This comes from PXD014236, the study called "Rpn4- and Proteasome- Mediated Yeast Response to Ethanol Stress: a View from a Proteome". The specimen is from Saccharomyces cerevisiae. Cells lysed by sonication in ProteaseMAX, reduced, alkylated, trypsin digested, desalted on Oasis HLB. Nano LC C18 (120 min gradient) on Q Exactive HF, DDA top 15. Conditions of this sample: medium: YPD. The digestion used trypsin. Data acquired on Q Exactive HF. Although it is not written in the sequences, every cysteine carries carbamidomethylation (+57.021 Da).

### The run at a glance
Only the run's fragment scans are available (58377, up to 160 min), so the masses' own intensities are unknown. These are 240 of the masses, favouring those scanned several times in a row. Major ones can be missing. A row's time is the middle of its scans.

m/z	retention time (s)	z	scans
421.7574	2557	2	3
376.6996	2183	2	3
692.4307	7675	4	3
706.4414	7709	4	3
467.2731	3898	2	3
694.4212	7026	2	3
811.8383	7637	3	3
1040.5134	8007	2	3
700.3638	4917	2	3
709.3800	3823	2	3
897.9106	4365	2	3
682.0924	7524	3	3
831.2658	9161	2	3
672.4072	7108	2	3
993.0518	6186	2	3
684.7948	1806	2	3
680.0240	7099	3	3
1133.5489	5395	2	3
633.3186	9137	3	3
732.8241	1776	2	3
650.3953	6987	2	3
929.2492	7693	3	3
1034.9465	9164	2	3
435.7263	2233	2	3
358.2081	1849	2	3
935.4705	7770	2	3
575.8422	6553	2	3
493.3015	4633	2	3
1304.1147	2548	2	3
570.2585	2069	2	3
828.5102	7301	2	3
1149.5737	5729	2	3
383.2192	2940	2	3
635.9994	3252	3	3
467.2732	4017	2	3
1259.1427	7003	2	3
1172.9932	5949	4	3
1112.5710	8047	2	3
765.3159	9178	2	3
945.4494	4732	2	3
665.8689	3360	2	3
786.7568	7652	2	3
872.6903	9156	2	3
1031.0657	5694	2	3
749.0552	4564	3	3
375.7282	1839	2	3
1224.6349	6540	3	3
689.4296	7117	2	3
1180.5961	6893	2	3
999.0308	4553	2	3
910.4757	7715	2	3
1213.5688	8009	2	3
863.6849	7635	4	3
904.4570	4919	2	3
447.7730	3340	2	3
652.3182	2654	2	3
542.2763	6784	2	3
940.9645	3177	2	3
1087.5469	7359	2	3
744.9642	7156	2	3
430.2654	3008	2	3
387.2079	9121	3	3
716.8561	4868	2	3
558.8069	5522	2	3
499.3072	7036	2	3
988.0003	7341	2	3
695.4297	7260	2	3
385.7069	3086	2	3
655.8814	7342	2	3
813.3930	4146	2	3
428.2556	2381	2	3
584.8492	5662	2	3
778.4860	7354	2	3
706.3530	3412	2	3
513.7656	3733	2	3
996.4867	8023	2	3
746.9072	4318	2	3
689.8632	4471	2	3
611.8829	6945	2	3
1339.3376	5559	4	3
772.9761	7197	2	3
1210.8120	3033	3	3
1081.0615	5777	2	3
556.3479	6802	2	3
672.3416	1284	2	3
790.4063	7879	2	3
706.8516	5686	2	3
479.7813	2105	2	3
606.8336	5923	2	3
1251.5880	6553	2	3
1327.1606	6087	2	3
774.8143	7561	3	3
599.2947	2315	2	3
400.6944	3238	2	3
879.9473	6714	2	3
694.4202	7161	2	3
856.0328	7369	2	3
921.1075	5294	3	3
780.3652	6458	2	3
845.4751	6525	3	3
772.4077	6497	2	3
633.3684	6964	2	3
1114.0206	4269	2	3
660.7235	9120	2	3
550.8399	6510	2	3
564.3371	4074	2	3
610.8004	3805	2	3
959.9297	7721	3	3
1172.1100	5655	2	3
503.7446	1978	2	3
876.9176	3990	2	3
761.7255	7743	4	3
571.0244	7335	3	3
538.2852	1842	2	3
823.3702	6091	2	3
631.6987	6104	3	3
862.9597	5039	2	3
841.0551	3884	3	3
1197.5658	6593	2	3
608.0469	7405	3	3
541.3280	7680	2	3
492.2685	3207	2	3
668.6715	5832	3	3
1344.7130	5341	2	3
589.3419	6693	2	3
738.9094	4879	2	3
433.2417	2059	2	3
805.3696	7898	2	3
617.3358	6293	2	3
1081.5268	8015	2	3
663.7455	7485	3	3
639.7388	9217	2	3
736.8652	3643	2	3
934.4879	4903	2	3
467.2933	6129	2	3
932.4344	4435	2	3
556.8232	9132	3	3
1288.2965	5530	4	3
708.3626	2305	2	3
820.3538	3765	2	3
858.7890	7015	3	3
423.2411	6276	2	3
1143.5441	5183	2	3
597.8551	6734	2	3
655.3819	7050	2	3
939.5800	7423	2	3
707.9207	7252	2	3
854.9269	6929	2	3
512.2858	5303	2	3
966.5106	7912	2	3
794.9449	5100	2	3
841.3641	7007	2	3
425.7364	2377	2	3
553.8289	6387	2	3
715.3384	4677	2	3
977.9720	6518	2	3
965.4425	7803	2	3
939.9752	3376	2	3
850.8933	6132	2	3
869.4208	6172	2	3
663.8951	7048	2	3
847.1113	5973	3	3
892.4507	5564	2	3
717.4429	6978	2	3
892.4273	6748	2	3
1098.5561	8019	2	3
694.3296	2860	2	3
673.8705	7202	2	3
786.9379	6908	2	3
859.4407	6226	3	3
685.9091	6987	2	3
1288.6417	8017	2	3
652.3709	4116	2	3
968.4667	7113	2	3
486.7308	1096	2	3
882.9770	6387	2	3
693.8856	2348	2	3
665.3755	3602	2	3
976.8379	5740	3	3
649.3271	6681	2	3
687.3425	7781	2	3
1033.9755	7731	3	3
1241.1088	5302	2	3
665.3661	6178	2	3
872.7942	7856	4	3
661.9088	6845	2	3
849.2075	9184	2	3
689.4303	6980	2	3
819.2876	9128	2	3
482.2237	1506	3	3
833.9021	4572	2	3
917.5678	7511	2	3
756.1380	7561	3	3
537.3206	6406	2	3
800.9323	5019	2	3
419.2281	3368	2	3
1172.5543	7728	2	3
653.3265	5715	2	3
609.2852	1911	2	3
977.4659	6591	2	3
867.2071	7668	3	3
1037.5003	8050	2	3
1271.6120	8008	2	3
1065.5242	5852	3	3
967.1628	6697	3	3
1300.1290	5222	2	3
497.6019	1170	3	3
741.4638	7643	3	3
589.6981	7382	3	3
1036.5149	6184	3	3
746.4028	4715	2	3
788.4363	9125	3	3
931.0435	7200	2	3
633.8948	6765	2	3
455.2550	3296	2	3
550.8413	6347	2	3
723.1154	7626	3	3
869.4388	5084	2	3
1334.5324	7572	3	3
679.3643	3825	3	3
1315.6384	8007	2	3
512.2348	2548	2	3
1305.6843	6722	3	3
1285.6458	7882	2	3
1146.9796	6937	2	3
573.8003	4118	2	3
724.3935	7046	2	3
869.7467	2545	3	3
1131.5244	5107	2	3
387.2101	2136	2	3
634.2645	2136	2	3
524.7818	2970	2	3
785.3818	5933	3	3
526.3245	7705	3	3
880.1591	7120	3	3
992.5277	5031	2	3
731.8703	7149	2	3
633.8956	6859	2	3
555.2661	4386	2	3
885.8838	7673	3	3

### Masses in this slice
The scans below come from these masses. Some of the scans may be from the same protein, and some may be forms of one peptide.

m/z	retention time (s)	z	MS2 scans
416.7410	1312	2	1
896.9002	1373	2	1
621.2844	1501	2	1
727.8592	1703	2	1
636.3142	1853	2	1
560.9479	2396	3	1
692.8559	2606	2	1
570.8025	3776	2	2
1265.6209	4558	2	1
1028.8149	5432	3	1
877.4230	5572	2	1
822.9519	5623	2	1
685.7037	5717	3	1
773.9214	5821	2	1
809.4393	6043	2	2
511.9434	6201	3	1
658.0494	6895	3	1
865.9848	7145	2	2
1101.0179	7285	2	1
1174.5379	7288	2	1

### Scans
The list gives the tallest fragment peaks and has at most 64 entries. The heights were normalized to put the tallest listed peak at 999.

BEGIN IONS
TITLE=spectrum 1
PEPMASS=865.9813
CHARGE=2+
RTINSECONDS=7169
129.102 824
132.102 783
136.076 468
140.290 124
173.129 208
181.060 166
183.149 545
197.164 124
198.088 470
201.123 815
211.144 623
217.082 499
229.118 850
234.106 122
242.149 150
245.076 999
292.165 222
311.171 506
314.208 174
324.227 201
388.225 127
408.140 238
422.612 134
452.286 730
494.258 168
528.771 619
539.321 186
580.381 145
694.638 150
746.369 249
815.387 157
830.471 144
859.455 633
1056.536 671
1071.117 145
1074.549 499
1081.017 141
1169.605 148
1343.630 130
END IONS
Best match: DEYKPILQSLIVEAL
Probability correct: 99%
Next best: none
Labelled peaks: 245.08 b2, 229.12 internal VE, 201.12 internal SL, 132.10 y1, 452.29 internal PILQ, 1056.54 b9-H2O, 859.46 b7, 211.14 internal PI, 528.77 b9-H2O++, 183.15 internal PI-CO, 217.08 a2, 1074.55 b9, 136.08 imm(Y), 746.37 b6, 408.14 b3, 292.17 internal YK, 173.13 internal SL-CO, 324.23 internal PIL, 539.32 internal PILQS, 314.21 internal SLI, 494.26 b8++, 242.15 internal LQ

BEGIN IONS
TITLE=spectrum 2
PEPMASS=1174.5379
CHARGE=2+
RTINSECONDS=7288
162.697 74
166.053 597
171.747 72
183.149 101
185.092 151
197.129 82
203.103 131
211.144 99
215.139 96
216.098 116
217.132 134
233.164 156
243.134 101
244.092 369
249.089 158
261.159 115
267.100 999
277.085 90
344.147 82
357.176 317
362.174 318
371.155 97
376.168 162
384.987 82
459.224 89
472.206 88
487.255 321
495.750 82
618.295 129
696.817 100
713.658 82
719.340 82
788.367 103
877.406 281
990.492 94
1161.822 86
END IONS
Best match: MPFLETSALDSTNVEDAFLTM[Oxidation]
Probability correct: 90%
Next best: none
Labelled peaks: 267.10 y2, 166.05 y1, 487.26 internal PFLE, 362.17 y3-H2O, 877.41 b8, 376.17 b3, 249.09 y2-H2O, 233.16 internal FL-CO, 203.10 y2-CH4SO, 618.30 b5, 216.10 internal TN, 261.16 internal FL, 788.37 b7-H2O, 243.13 internal LE, 215.14 internal LT, 990.49 b9, 719.34 b6, 197.13 internal LT-H2O, 344.15 internal VED

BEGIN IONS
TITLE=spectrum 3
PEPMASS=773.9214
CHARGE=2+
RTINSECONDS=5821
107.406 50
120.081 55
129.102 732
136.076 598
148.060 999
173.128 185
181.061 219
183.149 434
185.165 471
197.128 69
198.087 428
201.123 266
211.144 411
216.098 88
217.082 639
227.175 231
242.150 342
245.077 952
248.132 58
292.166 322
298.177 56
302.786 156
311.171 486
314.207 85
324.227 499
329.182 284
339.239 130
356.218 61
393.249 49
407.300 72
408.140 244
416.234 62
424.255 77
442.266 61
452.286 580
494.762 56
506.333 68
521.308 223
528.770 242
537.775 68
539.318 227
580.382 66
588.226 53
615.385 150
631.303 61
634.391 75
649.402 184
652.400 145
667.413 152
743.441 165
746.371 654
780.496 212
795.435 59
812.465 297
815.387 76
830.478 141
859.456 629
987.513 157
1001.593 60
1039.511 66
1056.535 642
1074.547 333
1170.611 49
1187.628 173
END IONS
Compared with scan 1, the neutral mass is about 184.12 Da lighter. Shared peaks include scan 1's b2, b3, b6, b7 and b9.
Best match: DEYKPILQSLIVE
Probability correct: 99%
Next best: none
Labelled peaks: 148.06 y1, 245.08 b2, 746.37 b6, 1056.54 b9-H2O, 217.08 a2, 859.46 b7, 136.08 imm(Y), 452.29 internal PILQ, 324.23 internal PIL, 311.17 internal LQS-H2O, 183.15 internal PI-CO, 198.09 internal QS-H2O, 211.14 internal PI, 242.15 internal LQ, 1074.55 b9, 292.17 internal YK, 329.18 internal LQS, 201.12 internal SL, 408.14 b3, 528.77 b9-H2O++, 227.18 internal IL, 539.32 internal PILQS, 173.13 internal SL-CO, 1187.63 b10, 987.51 b8, 652.40 internal PILQSL, 339.24 internal KPI, 216.10 internal QS, 314.21 internal SLI, 537.78 b9++, 442.27 internal ILQS, 1170.61 b10-NH3

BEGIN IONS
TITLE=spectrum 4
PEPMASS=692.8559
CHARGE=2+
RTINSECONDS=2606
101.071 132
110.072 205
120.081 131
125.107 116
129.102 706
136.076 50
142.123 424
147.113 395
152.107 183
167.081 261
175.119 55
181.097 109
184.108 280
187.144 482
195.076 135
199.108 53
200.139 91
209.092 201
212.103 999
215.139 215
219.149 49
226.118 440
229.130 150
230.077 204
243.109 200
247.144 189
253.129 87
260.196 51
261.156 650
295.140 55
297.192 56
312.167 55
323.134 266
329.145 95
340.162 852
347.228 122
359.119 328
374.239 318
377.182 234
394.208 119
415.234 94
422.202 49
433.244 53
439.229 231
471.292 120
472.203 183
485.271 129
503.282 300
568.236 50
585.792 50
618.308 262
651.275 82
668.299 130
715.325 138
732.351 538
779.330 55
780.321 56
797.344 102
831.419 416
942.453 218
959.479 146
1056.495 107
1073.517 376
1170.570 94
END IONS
Best match: LTPNQVNDELNK
Probability correct: 99%
Next best: none
Labelled peaks: 340.16 internal PNQ, 129.10 y1-H2O, 261.16 y2, 732.35 y6, 187.14 a2, 831.42 y7, 147.11 y1, 1073.52 y9, 359.12 internal NDE, 374.24 y3, 503.28 y4, 618.31 y5, 439.23 internal PNQV, 942.45 y8-NH3, 215.14 b2, 472.20 internal NDEL, 959.48 y8, 715.33 y6-NH3, 101.07 imm(Q), 668.30 internal PNQVND, 485.27 y4-H2O, 1056.50 y9-NH3, 329.15 internal VND, 1170.57 y10, 585.79 y10++

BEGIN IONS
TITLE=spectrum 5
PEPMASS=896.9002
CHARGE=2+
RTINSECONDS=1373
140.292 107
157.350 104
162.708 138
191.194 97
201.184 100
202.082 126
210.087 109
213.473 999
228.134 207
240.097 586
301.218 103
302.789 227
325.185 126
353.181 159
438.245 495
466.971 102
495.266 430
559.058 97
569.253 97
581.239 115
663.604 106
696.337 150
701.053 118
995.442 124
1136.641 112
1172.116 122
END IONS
Best match: [Gln->pyro-Glu]-QQINSNNNSNSNGPGHK
Probability correct: 90%
Next best: none
Labelled peaks: 240.10 b2, 438.25 y4, 495.27 y5, 353.18 b3, 696.34 y7, 325.19 a3

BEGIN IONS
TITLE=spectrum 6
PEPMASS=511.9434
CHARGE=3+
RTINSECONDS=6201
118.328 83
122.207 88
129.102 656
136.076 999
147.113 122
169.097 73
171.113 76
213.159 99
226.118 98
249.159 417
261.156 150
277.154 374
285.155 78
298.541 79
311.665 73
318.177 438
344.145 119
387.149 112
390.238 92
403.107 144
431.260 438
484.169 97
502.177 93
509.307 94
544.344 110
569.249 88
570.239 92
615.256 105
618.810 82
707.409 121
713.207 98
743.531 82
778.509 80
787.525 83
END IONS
Best match: VGDDDLVIYLLGNK
Probability correct: 99%
Next best: none
Labelled peaks: 136.08 imm(Y), 129.10 a2, 318.18 y3, 431.26 y4, 249.16 internal IY-CO, 277.15 internal IY, 261.16 y2, 403.11 internal GDDD, 147.11 y1, 707.41 y6, 344.15 internal DDL, 387.15 b4, 544.34 y5, 615.26 b6, 213.16 internal LV, 484.17 b5-H2O, 502.18 b5, 390.24 internal IYL, 285.16 internal LGN, 171.11 internal LG

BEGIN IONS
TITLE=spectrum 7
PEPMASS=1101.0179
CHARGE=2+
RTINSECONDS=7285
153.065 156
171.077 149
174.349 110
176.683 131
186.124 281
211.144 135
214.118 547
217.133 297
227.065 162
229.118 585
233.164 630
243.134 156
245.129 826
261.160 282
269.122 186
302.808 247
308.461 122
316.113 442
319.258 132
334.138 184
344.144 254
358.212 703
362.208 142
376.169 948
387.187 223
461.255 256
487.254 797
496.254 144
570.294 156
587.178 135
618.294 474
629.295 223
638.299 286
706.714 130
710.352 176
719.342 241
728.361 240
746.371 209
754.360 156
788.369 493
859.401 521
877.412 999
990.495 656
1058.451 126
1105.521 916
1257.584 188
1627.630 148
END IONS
Compared with scan 2, the neutral mass is about 147.04 Da lighter. Shared peaks include scan 2's b3, b5, b6, b8 and b9.
Best match: MPFLETSALDSTNVEDAFLT
Probability correct: 90%
Next best: none
Labelled peaks: 877.41 b8, 376.17 b3, 1105.52 b10, 487.25 internal PFLE, 358.21 internal PFL, 990.50 b9, 859.40 b8-H2O, 788.37 b7-H2O, 618.29 b5, 316.11 internal EDA, 344.14 internal VED, 719.34 b6, 387.19 internal SALD, 334.14 internal DAF, 362.21 y3-H2O

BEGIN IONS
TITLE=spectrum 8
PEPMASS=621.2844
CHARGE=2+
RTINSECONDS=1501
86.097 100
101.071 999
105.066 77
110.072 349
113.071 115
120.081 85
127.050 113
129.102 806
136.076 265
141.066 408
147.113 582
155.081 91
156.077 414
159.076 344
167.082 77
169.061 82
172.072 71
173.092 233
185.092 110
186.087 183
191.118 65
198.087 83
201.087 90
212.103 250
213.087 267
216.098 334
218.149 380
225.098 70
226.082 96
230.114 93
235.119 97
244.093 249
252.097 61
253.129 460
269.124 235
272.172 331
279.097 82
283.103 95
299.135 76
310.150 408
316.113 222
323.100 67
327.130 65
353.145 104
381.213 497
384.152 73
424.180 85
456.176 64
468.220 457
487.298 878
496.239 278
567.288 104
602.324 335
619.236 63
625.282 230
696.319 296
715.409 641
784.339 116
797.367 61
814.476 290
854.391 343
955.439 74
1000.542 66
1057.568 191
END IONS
Best match: ASQTGTAEDYAK
Probability correct: 99%
Next best: none
Labelled peaks: 101.07 imm(Q), 129.10 y1-H2O, 147.11 y1, 381.21 y3, 141.07 b2-H2O, 218.15 y2, 159.08 b2, 854.39 y8, 696.32 y6, 496.24 y4, 136.08 imm(Y), 212.10 internal GTA-H2O, 269.12 b3-H2O, 625.28 y5, 316.11 internal AED, 230.11 internal GTA, 955.44 y9, 797.37 y7

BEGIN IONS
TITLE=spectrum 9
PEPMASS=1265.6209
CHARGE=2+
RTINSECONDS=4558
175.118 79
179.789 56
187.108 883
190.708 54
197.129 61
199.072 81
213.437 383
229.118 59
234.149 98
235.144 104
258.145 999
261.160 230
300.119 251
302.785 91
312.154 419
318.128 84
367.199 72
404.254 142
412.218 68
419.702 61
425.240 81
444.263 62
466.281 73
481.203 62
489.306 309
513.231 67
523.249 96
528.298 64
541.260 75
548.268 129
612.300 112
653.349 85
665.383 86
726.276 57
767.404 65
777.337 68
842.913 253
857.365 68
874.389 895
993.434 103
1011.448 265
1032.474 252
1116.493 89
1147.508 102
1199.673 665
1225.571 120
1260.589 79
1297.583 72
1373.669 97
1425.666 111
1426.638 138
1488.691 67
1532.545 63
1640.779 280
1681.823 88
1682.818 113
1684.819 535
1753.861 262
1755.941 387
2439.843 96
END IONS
Best match: ESTIGAAFLSQSITIHPNDGNETK
Probability correct: 90%
Next best: none
Labelled peaks: 874.39 y8, 1640.78 y15, 1011.45 y9, 1753.86 y16, 300.12 b3-H2O, 548.27 y5, 1225.57 y11, 612.30 b7-H2O, 993.43 y9-H2O, 318.13 b3, 199.07 b2-H2O, 541.26 b6-H2O, 777.34 y7, 857.37 y8-NH3

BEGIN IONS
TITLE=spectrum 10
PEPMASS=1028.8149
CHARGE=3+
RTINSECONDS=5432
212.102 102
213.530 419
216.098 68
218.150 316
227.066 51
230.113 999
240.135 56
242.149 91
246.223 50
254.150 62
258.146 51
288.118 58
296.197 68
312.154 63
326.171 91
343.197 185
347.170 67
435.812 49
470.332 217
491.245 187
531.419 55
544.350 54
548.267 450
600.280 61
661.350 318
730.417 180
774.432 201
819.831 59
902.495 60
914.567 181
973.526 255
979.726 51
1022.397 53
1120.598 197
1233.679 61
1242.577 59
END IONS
Best match: TQLQGDNYGEEEKEDDIFAQLLGSGEAK
Probability correct: 90%
Next best: none
Labelled peaks: 230.11 b2, 548.27 y6, 661.35 y7, 218.15 y2, 973.53 y10, 774.43 y8, 1120.60 y11, 491.25 y5, 343.20 b3, 212.10 b2-H2O, 242.15 internal QL, 326.17 b3-NH3, 347.17 internal FAQ, 1233.68 y12, 902.50 y9, 240.14 internal EK-H2O, 258.15 internal EK

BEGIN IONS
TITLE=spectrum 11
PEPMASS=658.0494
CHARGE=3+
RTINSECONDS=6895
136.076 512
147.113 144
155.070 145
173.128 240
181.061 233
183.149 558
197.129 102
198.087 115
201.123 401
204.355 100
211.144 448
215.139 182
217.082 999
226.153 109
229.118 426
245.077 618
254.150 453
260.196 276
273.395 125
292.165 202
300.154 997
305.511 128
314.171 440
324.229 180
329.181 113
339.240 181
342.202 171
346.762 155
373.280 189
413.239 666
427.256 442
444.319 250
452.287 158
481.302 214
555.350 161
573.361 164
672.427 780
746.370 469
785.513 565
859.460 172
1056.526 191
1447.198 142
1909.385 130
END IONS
Against scan 1, this peptide measures about 241.18 Da heavier. Shared peaks include scan 1's b2, b6 and b7. Moved by the same mass: that scan's y1 to 373.28 (y3 here).
Best match: DEYKPILQSLIVEALLK
Probability correct: 99%
Next best: none
Labelled peaks: 217.08 a2, 300.15 internal VEA, 672.43 y6, 413.24 internal IVEA, 245.08 b2, 785.51 y7, 183.15 internal PI-CO, 136.08 imm(Y), 746.37 b6, 211.14 internal PI, 427.26 internal EALL, 314.17 internal EAL, 229.12 internal VE, 201.12 internal SL, 260.20 y2, 444.32 y4, 173.13 internal SL-CO, 292.17 internal YK, 1056.53 b9-H2O, 373.28 y3, 339.24 internal KPI, 324.23 internal PIL, 859.46 b7, 342.20 internal IVE, 573.36 y5, 555.35 y5-H2O, 452.29 internal PILQ, 147.11 y1, 329.18 internal LQS, 226.15 internal KP

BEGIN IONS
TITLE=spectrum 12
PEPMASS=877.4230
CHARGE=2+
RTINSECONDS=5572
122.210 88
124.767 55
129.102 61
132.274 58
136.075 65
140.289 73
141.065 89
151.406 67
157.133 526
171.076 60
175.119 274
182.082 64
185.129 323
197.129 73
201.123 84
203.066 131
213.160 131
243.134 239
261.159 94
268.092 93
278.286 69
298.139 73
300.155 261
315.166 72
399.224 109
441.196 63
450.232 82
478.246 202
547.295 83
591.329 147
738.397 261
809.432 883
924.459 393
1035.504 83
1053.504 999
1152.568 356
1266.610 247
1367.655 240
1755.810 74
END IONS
Best match: ALDSTNVEDAFLTMAR
Probability correct: 99%
Next best: none
Labelled peaks: 1053.50 y9, 809.43 y7, 157.13 a2, 924.46 y8, 1152.57 y10, 185.13 b2, 175.12 y1, 738.40 y6, 300.16 b3, 1266.61 y11, 1367.66 y12, 478.25 y4, 591.33 y5, 203.07 internal DS, 261.16 internal FL, 1035.50 y9-H2O, 315.17 internal TNV

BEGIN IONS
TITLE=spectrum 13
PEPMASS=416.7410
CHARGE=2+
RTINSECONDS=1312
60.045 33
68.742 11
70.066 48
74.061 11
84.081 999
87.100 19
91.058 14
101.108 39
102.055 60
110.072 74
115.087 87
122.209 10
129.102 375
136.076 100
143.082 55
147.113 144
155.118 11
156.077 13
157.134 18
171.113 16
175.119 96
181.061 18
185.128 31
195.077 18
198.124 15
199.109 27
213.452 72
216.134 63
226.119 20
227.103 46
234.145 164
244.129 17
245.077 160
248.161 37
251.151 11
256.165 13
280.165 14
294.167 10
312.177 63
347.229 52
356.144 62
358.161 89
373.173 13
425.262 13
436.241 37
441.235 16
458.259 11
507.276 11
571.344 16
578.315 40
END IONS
Best match: KDEILSK
Probability correct: 98%
Next best: none
Labelled peaks: 84.08 imm(K-NH3), 129.10 y1-H2O, 234.15 y2, 147.11 y1, 216.13 a2, 356.14 b3-NH3, 102.06 imm(E), 347.23 y3, 227.10 b2-NH3, 101.11 a1, 60.05 imm(S), 226.12 b2-H2O, 244.13 b2, 571.34 y5-H2O, 373.17 b3

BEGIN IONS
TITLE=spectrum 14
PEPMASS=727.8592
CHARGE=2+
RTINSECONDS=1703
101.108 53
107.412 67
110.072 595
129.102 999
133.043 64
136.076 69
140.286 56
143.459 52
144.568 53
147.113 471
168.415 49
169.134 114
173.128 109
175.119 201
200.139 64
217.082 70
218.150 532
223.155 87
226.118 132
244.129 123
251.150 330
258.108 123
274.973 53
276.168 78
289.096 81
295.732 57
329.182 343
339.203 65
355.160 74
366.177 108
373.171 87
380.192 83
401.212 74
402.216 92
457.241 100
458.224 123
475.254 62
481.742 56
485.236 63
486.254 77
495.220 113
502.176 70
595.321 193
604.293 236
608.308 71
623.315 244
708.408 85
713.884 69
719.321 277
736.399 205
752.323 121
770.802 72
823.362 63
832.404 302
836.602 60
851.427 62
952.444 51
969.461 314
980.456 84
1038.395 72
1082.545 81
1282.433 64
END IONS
Best match: KDELHLDEQEAK
Probability correct: 99%
Next best: none
Labelled peaks: 129.10 y1-H2O, 110.07 imm(H), 218.15 y2, 147.11 y1, 329.18 y3-H2O, 251.15 internal LH, 969.46 y8, 832.40 y7, 719.32 y6, 623.32 b5, 604.29 y5, 736.40 b6, 595.32 a5, 226.12 b2-H2O, 258.11 internal EQ, 244.13 b2, 458.22 y4-NH3, 495.22 internal DELH, 366.18 internal HLD, 457.24 y4-H2O, 373.17 b3, 223.16 internal LH-CO, 708.41 a6, 380.19 internal ELH, 1082.55 y9, 486.25 b4, 355.16 b3-H2O, 502.18 internal DEQE, 200.14 y2-H2O, 485.24 y8++, 851.43 b7, 475.25 y4, 101.11 a1, 952.44 y8-NH3

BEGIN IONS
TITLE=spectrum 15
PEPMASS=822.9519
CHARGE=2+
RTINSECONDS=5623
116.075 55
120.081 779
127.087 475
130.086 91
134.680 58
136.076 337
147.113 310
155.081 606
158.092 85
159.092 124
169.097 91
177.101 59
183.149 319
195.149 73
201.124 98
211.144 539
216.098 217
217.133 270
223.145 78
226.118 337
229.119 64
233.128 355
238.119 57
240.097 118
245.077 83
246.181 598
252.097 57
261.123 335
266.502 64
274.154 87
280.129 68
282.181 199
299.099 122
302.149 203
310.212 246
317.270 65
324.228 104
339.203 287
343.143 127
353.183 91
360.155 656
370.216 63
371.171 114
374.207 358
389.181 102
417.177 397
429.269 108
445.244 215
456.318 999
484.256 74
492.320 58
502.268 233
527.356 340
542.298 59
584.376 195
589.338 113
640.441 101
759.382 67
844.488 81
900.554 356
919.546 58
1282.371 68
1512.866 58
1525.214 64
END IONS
Best match: GPFDLSQPYIAPIVK
Probability correct: 99%
Next best: none
Labelled peaks: 456.32 y4, 120.08 imm(F), 360.16 internal PFD, 155.08 b2, 246.18 y2, 211.14 internal PI, 127.09 a2, 417.18 b4, 374.21 internal PYI, 900.55 y8, 233.13 internal PY-CO, 527.36 y5, 136.08 imm(Y), 226.12 internal QP, 261.12 internal PY, 183.15 internal PI-CO, 147.11 y1, 310.21 internal PIV, 502.27 internal QPYI, 216.10 internal SQ, 445.24 internal PYIA, 302.15 b3, 282.18 internal IAP, 389.18 a4, 640.44 y6, 201.12 internal LS, 169.10 internal AP, 130.09 y1-NH3, 274.15 a3, 229.12 internal DL, 542.30 internal PYIAP

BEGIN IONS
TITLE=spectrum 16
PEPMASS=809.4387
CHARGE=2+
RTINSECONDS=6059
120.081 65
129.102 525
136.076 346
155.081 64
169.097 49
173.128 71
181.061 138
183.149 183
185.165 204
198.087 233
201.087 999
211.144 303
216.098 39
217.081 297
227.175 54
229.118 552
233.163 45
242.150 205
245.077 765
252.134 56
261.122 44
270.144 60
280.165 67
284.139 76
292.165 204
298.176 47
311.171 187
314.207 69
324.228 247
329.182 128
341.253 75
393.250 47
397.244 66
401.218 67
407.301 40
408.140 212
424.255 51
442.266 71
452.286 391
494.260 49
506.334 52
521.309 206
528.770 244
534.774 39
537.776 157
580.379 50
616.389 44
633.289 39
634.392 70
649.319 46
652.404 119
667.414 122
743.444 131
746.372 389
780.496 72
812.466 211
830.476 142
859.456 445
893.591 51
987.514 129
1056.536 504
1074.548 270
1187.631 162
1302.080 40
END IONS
Relative to scan 3, this peptide measures about 71.03 Da heavier. Shared peaks include that scan's b2, b3, b6, b7, b8, b9, b9++ and b10.
Best match: DEYKPILQSLIVEA
Probability correct: 99%
Next best: none
Labelled peaks: 201.09 y2-H2O, 245.08 b2, 229.12 internal VE, 1056.54 b9-H2O, 859.46 b7, 452.29 internal PILQ, 746.37 b6, 136.08 imm(Y), 211.14 internal PI, 217.08 a2, 1074.55 b9, 324.23 internal PIL, 528.77 b9-H2O++, 198.09 internal QS-H2O, 408.14 b3, 242.15 internal LQ, 292.17 internal YK, 311.17 internal LQS-H2O, 183.15 internal PI-CO, 1187.63 b10, 537.78 b9++, 987.51 b8, 329.18 internal LQS, 652.40 internal PILQSL, 442.27 internal ILQS, 314.21 internal SLI, 227.18 internal IL, 494.26 b8++, 216.10 internal QS, 633.29 b5

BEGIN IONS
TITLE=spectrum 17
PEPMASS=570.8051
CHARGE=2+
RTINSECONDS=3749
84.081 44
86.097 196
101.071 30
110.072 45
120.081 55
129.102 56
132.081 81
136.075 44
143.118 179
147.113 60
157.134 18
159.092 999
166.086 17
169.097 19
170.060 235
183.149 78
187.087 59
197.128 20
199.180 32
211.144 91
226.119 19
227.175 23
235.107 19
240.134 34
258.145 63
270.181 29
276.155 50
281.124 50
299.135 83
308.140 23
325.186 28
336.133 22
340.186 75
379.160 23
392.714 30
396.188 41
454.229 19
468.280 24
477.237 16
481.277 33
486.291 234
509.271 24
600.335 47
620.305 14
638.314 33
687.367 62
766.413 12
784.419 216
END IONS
Best match: AVWPSNPLEK
Probability correct: 99%
Next best: none
Labelled peaks: 159.09 imm(W), 486.29 y4, 784.42 y7, 86.10 imm(L/I), 143.12 a2, 211.14 internal PL, 299.14 internal PSN, 183.15 internal PL-CO, 340.19 internal PLE, 258.15 y2-H2O, 687.37 y6, 147.11 y1, 129.10 y1-H2O, 281.12 internal PSN-H2O, 276.16 y2, 600.34 y5, 84.08 imm(K-NH3), 396.19 internal PSNP, 638.31 internal PSNPLE, 392.71 y7++, 325.19 internal NPL, 509.27 internal PSNPL, 468.28 y4-H2O, 454.23 internal NPLE, 477.24 y8-NH3++, 766.41 y7-H2O

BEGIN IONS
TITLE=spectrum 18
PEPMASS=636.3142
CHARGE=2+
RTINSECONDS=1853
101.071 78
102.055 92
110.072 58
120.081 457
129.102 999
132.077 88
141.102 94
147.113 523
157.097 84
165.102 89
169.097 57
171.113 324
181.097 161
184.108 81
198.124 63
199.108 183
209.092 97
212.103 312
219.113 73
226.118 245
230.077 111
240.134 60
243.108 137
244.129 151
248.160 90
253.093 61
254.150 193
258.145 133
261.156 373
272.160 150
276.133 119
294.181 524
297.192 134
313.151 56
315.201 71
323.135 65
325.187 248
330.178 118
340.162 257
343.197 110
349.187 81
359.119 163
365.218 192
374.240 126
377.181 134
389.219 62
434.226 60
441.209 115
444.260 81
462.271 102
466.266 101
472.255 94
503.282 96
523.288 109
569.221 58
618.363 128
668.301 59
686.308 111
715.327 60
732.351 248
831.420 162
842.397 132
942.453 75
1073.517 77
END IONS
Relative to scan 4, this peptide measures about 113.08 Da lighter. The peaks in common include scan 4's y1, y2, y3, y4, y6, y7 and y9.
Best match: TPNQVNDELNK
Probability correct: 99%
Next best: none
Labelled peaks: 129.10 y1-H2O, 147.11 y1, 261.16 y2, 171.11 a2, 340.16 internal PNQ, 732.35 y6, 199.11 b2, 359.12 internal NDE, 831.42 y7, 181.10 b2-H2O, 244.13 y2-NH3, 374.24 y3, 441.21 b4, 503.28 y4, 102.06 imm(E), 101.07 imm(Q), 1073.52 y9, 942.45 y8-NH3, 715.33 y6-NH3, 668.30 internal PNQVND, 313.15 b3

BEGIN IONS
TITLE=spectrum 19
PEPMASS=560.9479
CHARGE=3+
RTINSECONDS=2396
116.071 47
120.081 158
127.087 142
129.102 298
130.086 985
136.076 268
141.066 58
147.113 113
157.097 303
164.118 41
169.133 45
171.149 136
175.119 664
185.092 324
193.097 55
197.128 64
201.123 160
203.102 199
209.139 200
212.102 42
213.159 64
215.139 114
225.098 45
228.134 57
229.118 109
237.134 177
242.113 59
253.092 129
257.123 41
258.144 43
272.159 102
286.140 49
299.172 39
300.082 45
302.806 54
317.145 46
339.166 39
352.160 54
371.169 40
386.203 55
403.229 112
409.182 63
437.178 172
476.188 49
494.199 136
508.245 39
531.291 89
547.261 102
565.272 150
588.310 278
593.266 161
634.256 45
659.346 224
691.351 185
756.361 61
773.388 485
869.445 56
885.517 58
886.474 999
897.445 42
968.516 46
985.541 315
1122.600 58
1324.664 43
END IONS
Best match: TTGPSDHVLNAGQIDR
Probability correct: 99%
Next best: none
Labelled peaks: 886.47 y8, 175.12 y1, 773.39 y7, 185.09 b2-H2O, 985.54 y9, 588.31 y5, 659.35 y6, 209.14 internal HV-CO, 203.10 b2, 237.13 internal HV, 437.18 internal PSDH, 201.12 internal ID-CO, 253.09 internal DH, 403.23 y3, 229.12 internal ID, 547.26 b11++, 531.29 y4, 213.16 internal VL, 756.36 y7-NH3, 242.11 b3-H2O, 1122.60 y10, 228.13 internal LN, 869.45 y8-NH3, 386.20 y3-NH3, 352.16 internal DHV, 968.52 y9-NH3, 225.10 internal DH-CO, 1324.66 y12, 257.12 internal AGQ, 371.17 internal NAGQ, 339.17 b4-H2O, 299.17 internal LNA

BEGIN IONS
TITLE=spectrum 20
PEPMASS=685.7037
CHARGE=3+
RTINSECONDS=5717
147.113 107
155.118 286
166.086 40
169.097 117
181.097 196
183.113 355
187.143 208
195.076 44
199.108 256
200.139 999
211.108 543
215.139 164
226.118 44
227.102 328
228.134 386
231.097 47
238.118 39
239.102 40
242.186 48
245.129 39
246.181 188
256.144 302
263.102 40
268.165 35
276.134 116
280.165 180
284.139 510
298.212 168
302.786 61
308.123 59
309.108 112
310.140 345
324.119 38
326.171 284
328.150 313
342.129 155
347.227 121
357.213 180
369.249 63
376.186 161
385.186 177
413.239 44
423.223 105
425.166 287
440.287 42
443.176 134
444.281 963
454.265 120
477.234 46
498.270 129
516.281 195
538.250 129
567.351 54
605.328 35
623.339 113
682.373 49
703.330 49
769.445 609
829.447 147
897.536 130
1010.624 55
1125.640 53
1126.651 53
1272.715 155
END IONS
Best match: NLDPETIFDLKPLDPTVK
Probability correct: 99%
Next best: none
Labelled peaks: 200.14 a2, 444.28 y4, 769.45 y7, 211.11 b2-NH3, 228.13 b2, 310.14 internal PET-H2O, 328.15 internal PET, 326.17 internal LDP, 246.18 y2, 357.21 internal DLK, 376.19 internal IFD, 342.13 internal DPE, 1272.72 y11, 443.18 internal DPET, 897.54 y8, 347.23 y3, 454.27 internal DLKP, 623.34 internal PLDPTV, 147.11 y1, 423.22 internal PLDP, 1010.62 y9, 1126.65 y10 isotope, 1125.64 y10, 703.33 internal PETIFD, 477.23 internal TIFD, 324.12 internal DPE-H2O

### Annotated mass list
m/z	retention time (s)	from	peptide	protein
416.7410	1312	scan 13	KDEILSK	YPT52
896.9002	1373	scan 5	[Gln->pyro-Glu]-QQINSNNNSNSNGPGHK	LSM4
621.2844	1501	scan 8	ASQTGTAEDYAK	NCP1
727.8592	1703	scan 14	KDELHLDEQEAK	NCP1
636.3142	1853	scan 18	TPNQVNDELNK	VMA4
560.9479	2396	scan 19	TTGPSDHVLNAGQIDR	GON7
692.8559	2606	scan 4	LTPNQVNDELNK	VMA4
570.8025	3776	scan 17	AVWPSNPLEK	NCP1
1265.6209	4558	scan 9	ESTIGAAFLSQSITIHPNDGNETK	YPT52
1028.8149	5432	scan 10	TQLQGDNYGEEEKEDDIFAQLLGSGEAK	LTV1
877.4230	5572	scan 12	ALDSTNVEDAFLTMAR	YPT1
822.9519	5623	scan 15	GPFDLSQPYIAPIVK	NCP1
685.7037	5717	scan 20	NLDPETIFDLKPLDPTVK	NCP1
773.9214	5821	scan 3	DEYKPILQSLIVE	VMA4
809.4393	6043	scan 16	DEYKPILQSLIVEA	VMA4
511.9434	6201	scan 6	VGDDDLVIYLLGNK	YPT52
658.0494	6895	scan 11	DEYKPILQSLIVEALLK	VMA4
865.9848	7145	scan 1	DEYKPILQSLIVEAL	VMA4
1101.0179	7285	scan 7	MPFLETSALDSTNVEDAFLT	YPT1
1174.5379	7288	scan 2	MPFLETSALDSTNVEDAFLTM[Oxidation]	YPT1

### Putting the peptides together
- Scans 1, 3, 4, 11, 16 and 18: 6 peptides of V-type proton ATPase subunit E (VMA4, P22203). These scans cover residues 8-19 and 115-131 of its 233 residues.
- Scans 2, 7 and 12: 3 peptides of GTP-binding protein YPT1 (YPT1, P01123). These scans cover residues 145-167 of its 206 residues.
- Scans 6, 9 and 13: 3 peptides of GTP-binding protein YPT52 (YPT52, P36018). These scans cover residues 33-56, 113-126 and 198-204 of its 234 residues.
- Scans 8, 14, 15, 17 and 20: 5 peptides of NADPH--cytochrome P450 reductase (NCP1, P16603). These scans cover residues 66-77, 208-219, 261-275, 308-317 and 326-343 of its 691 residues.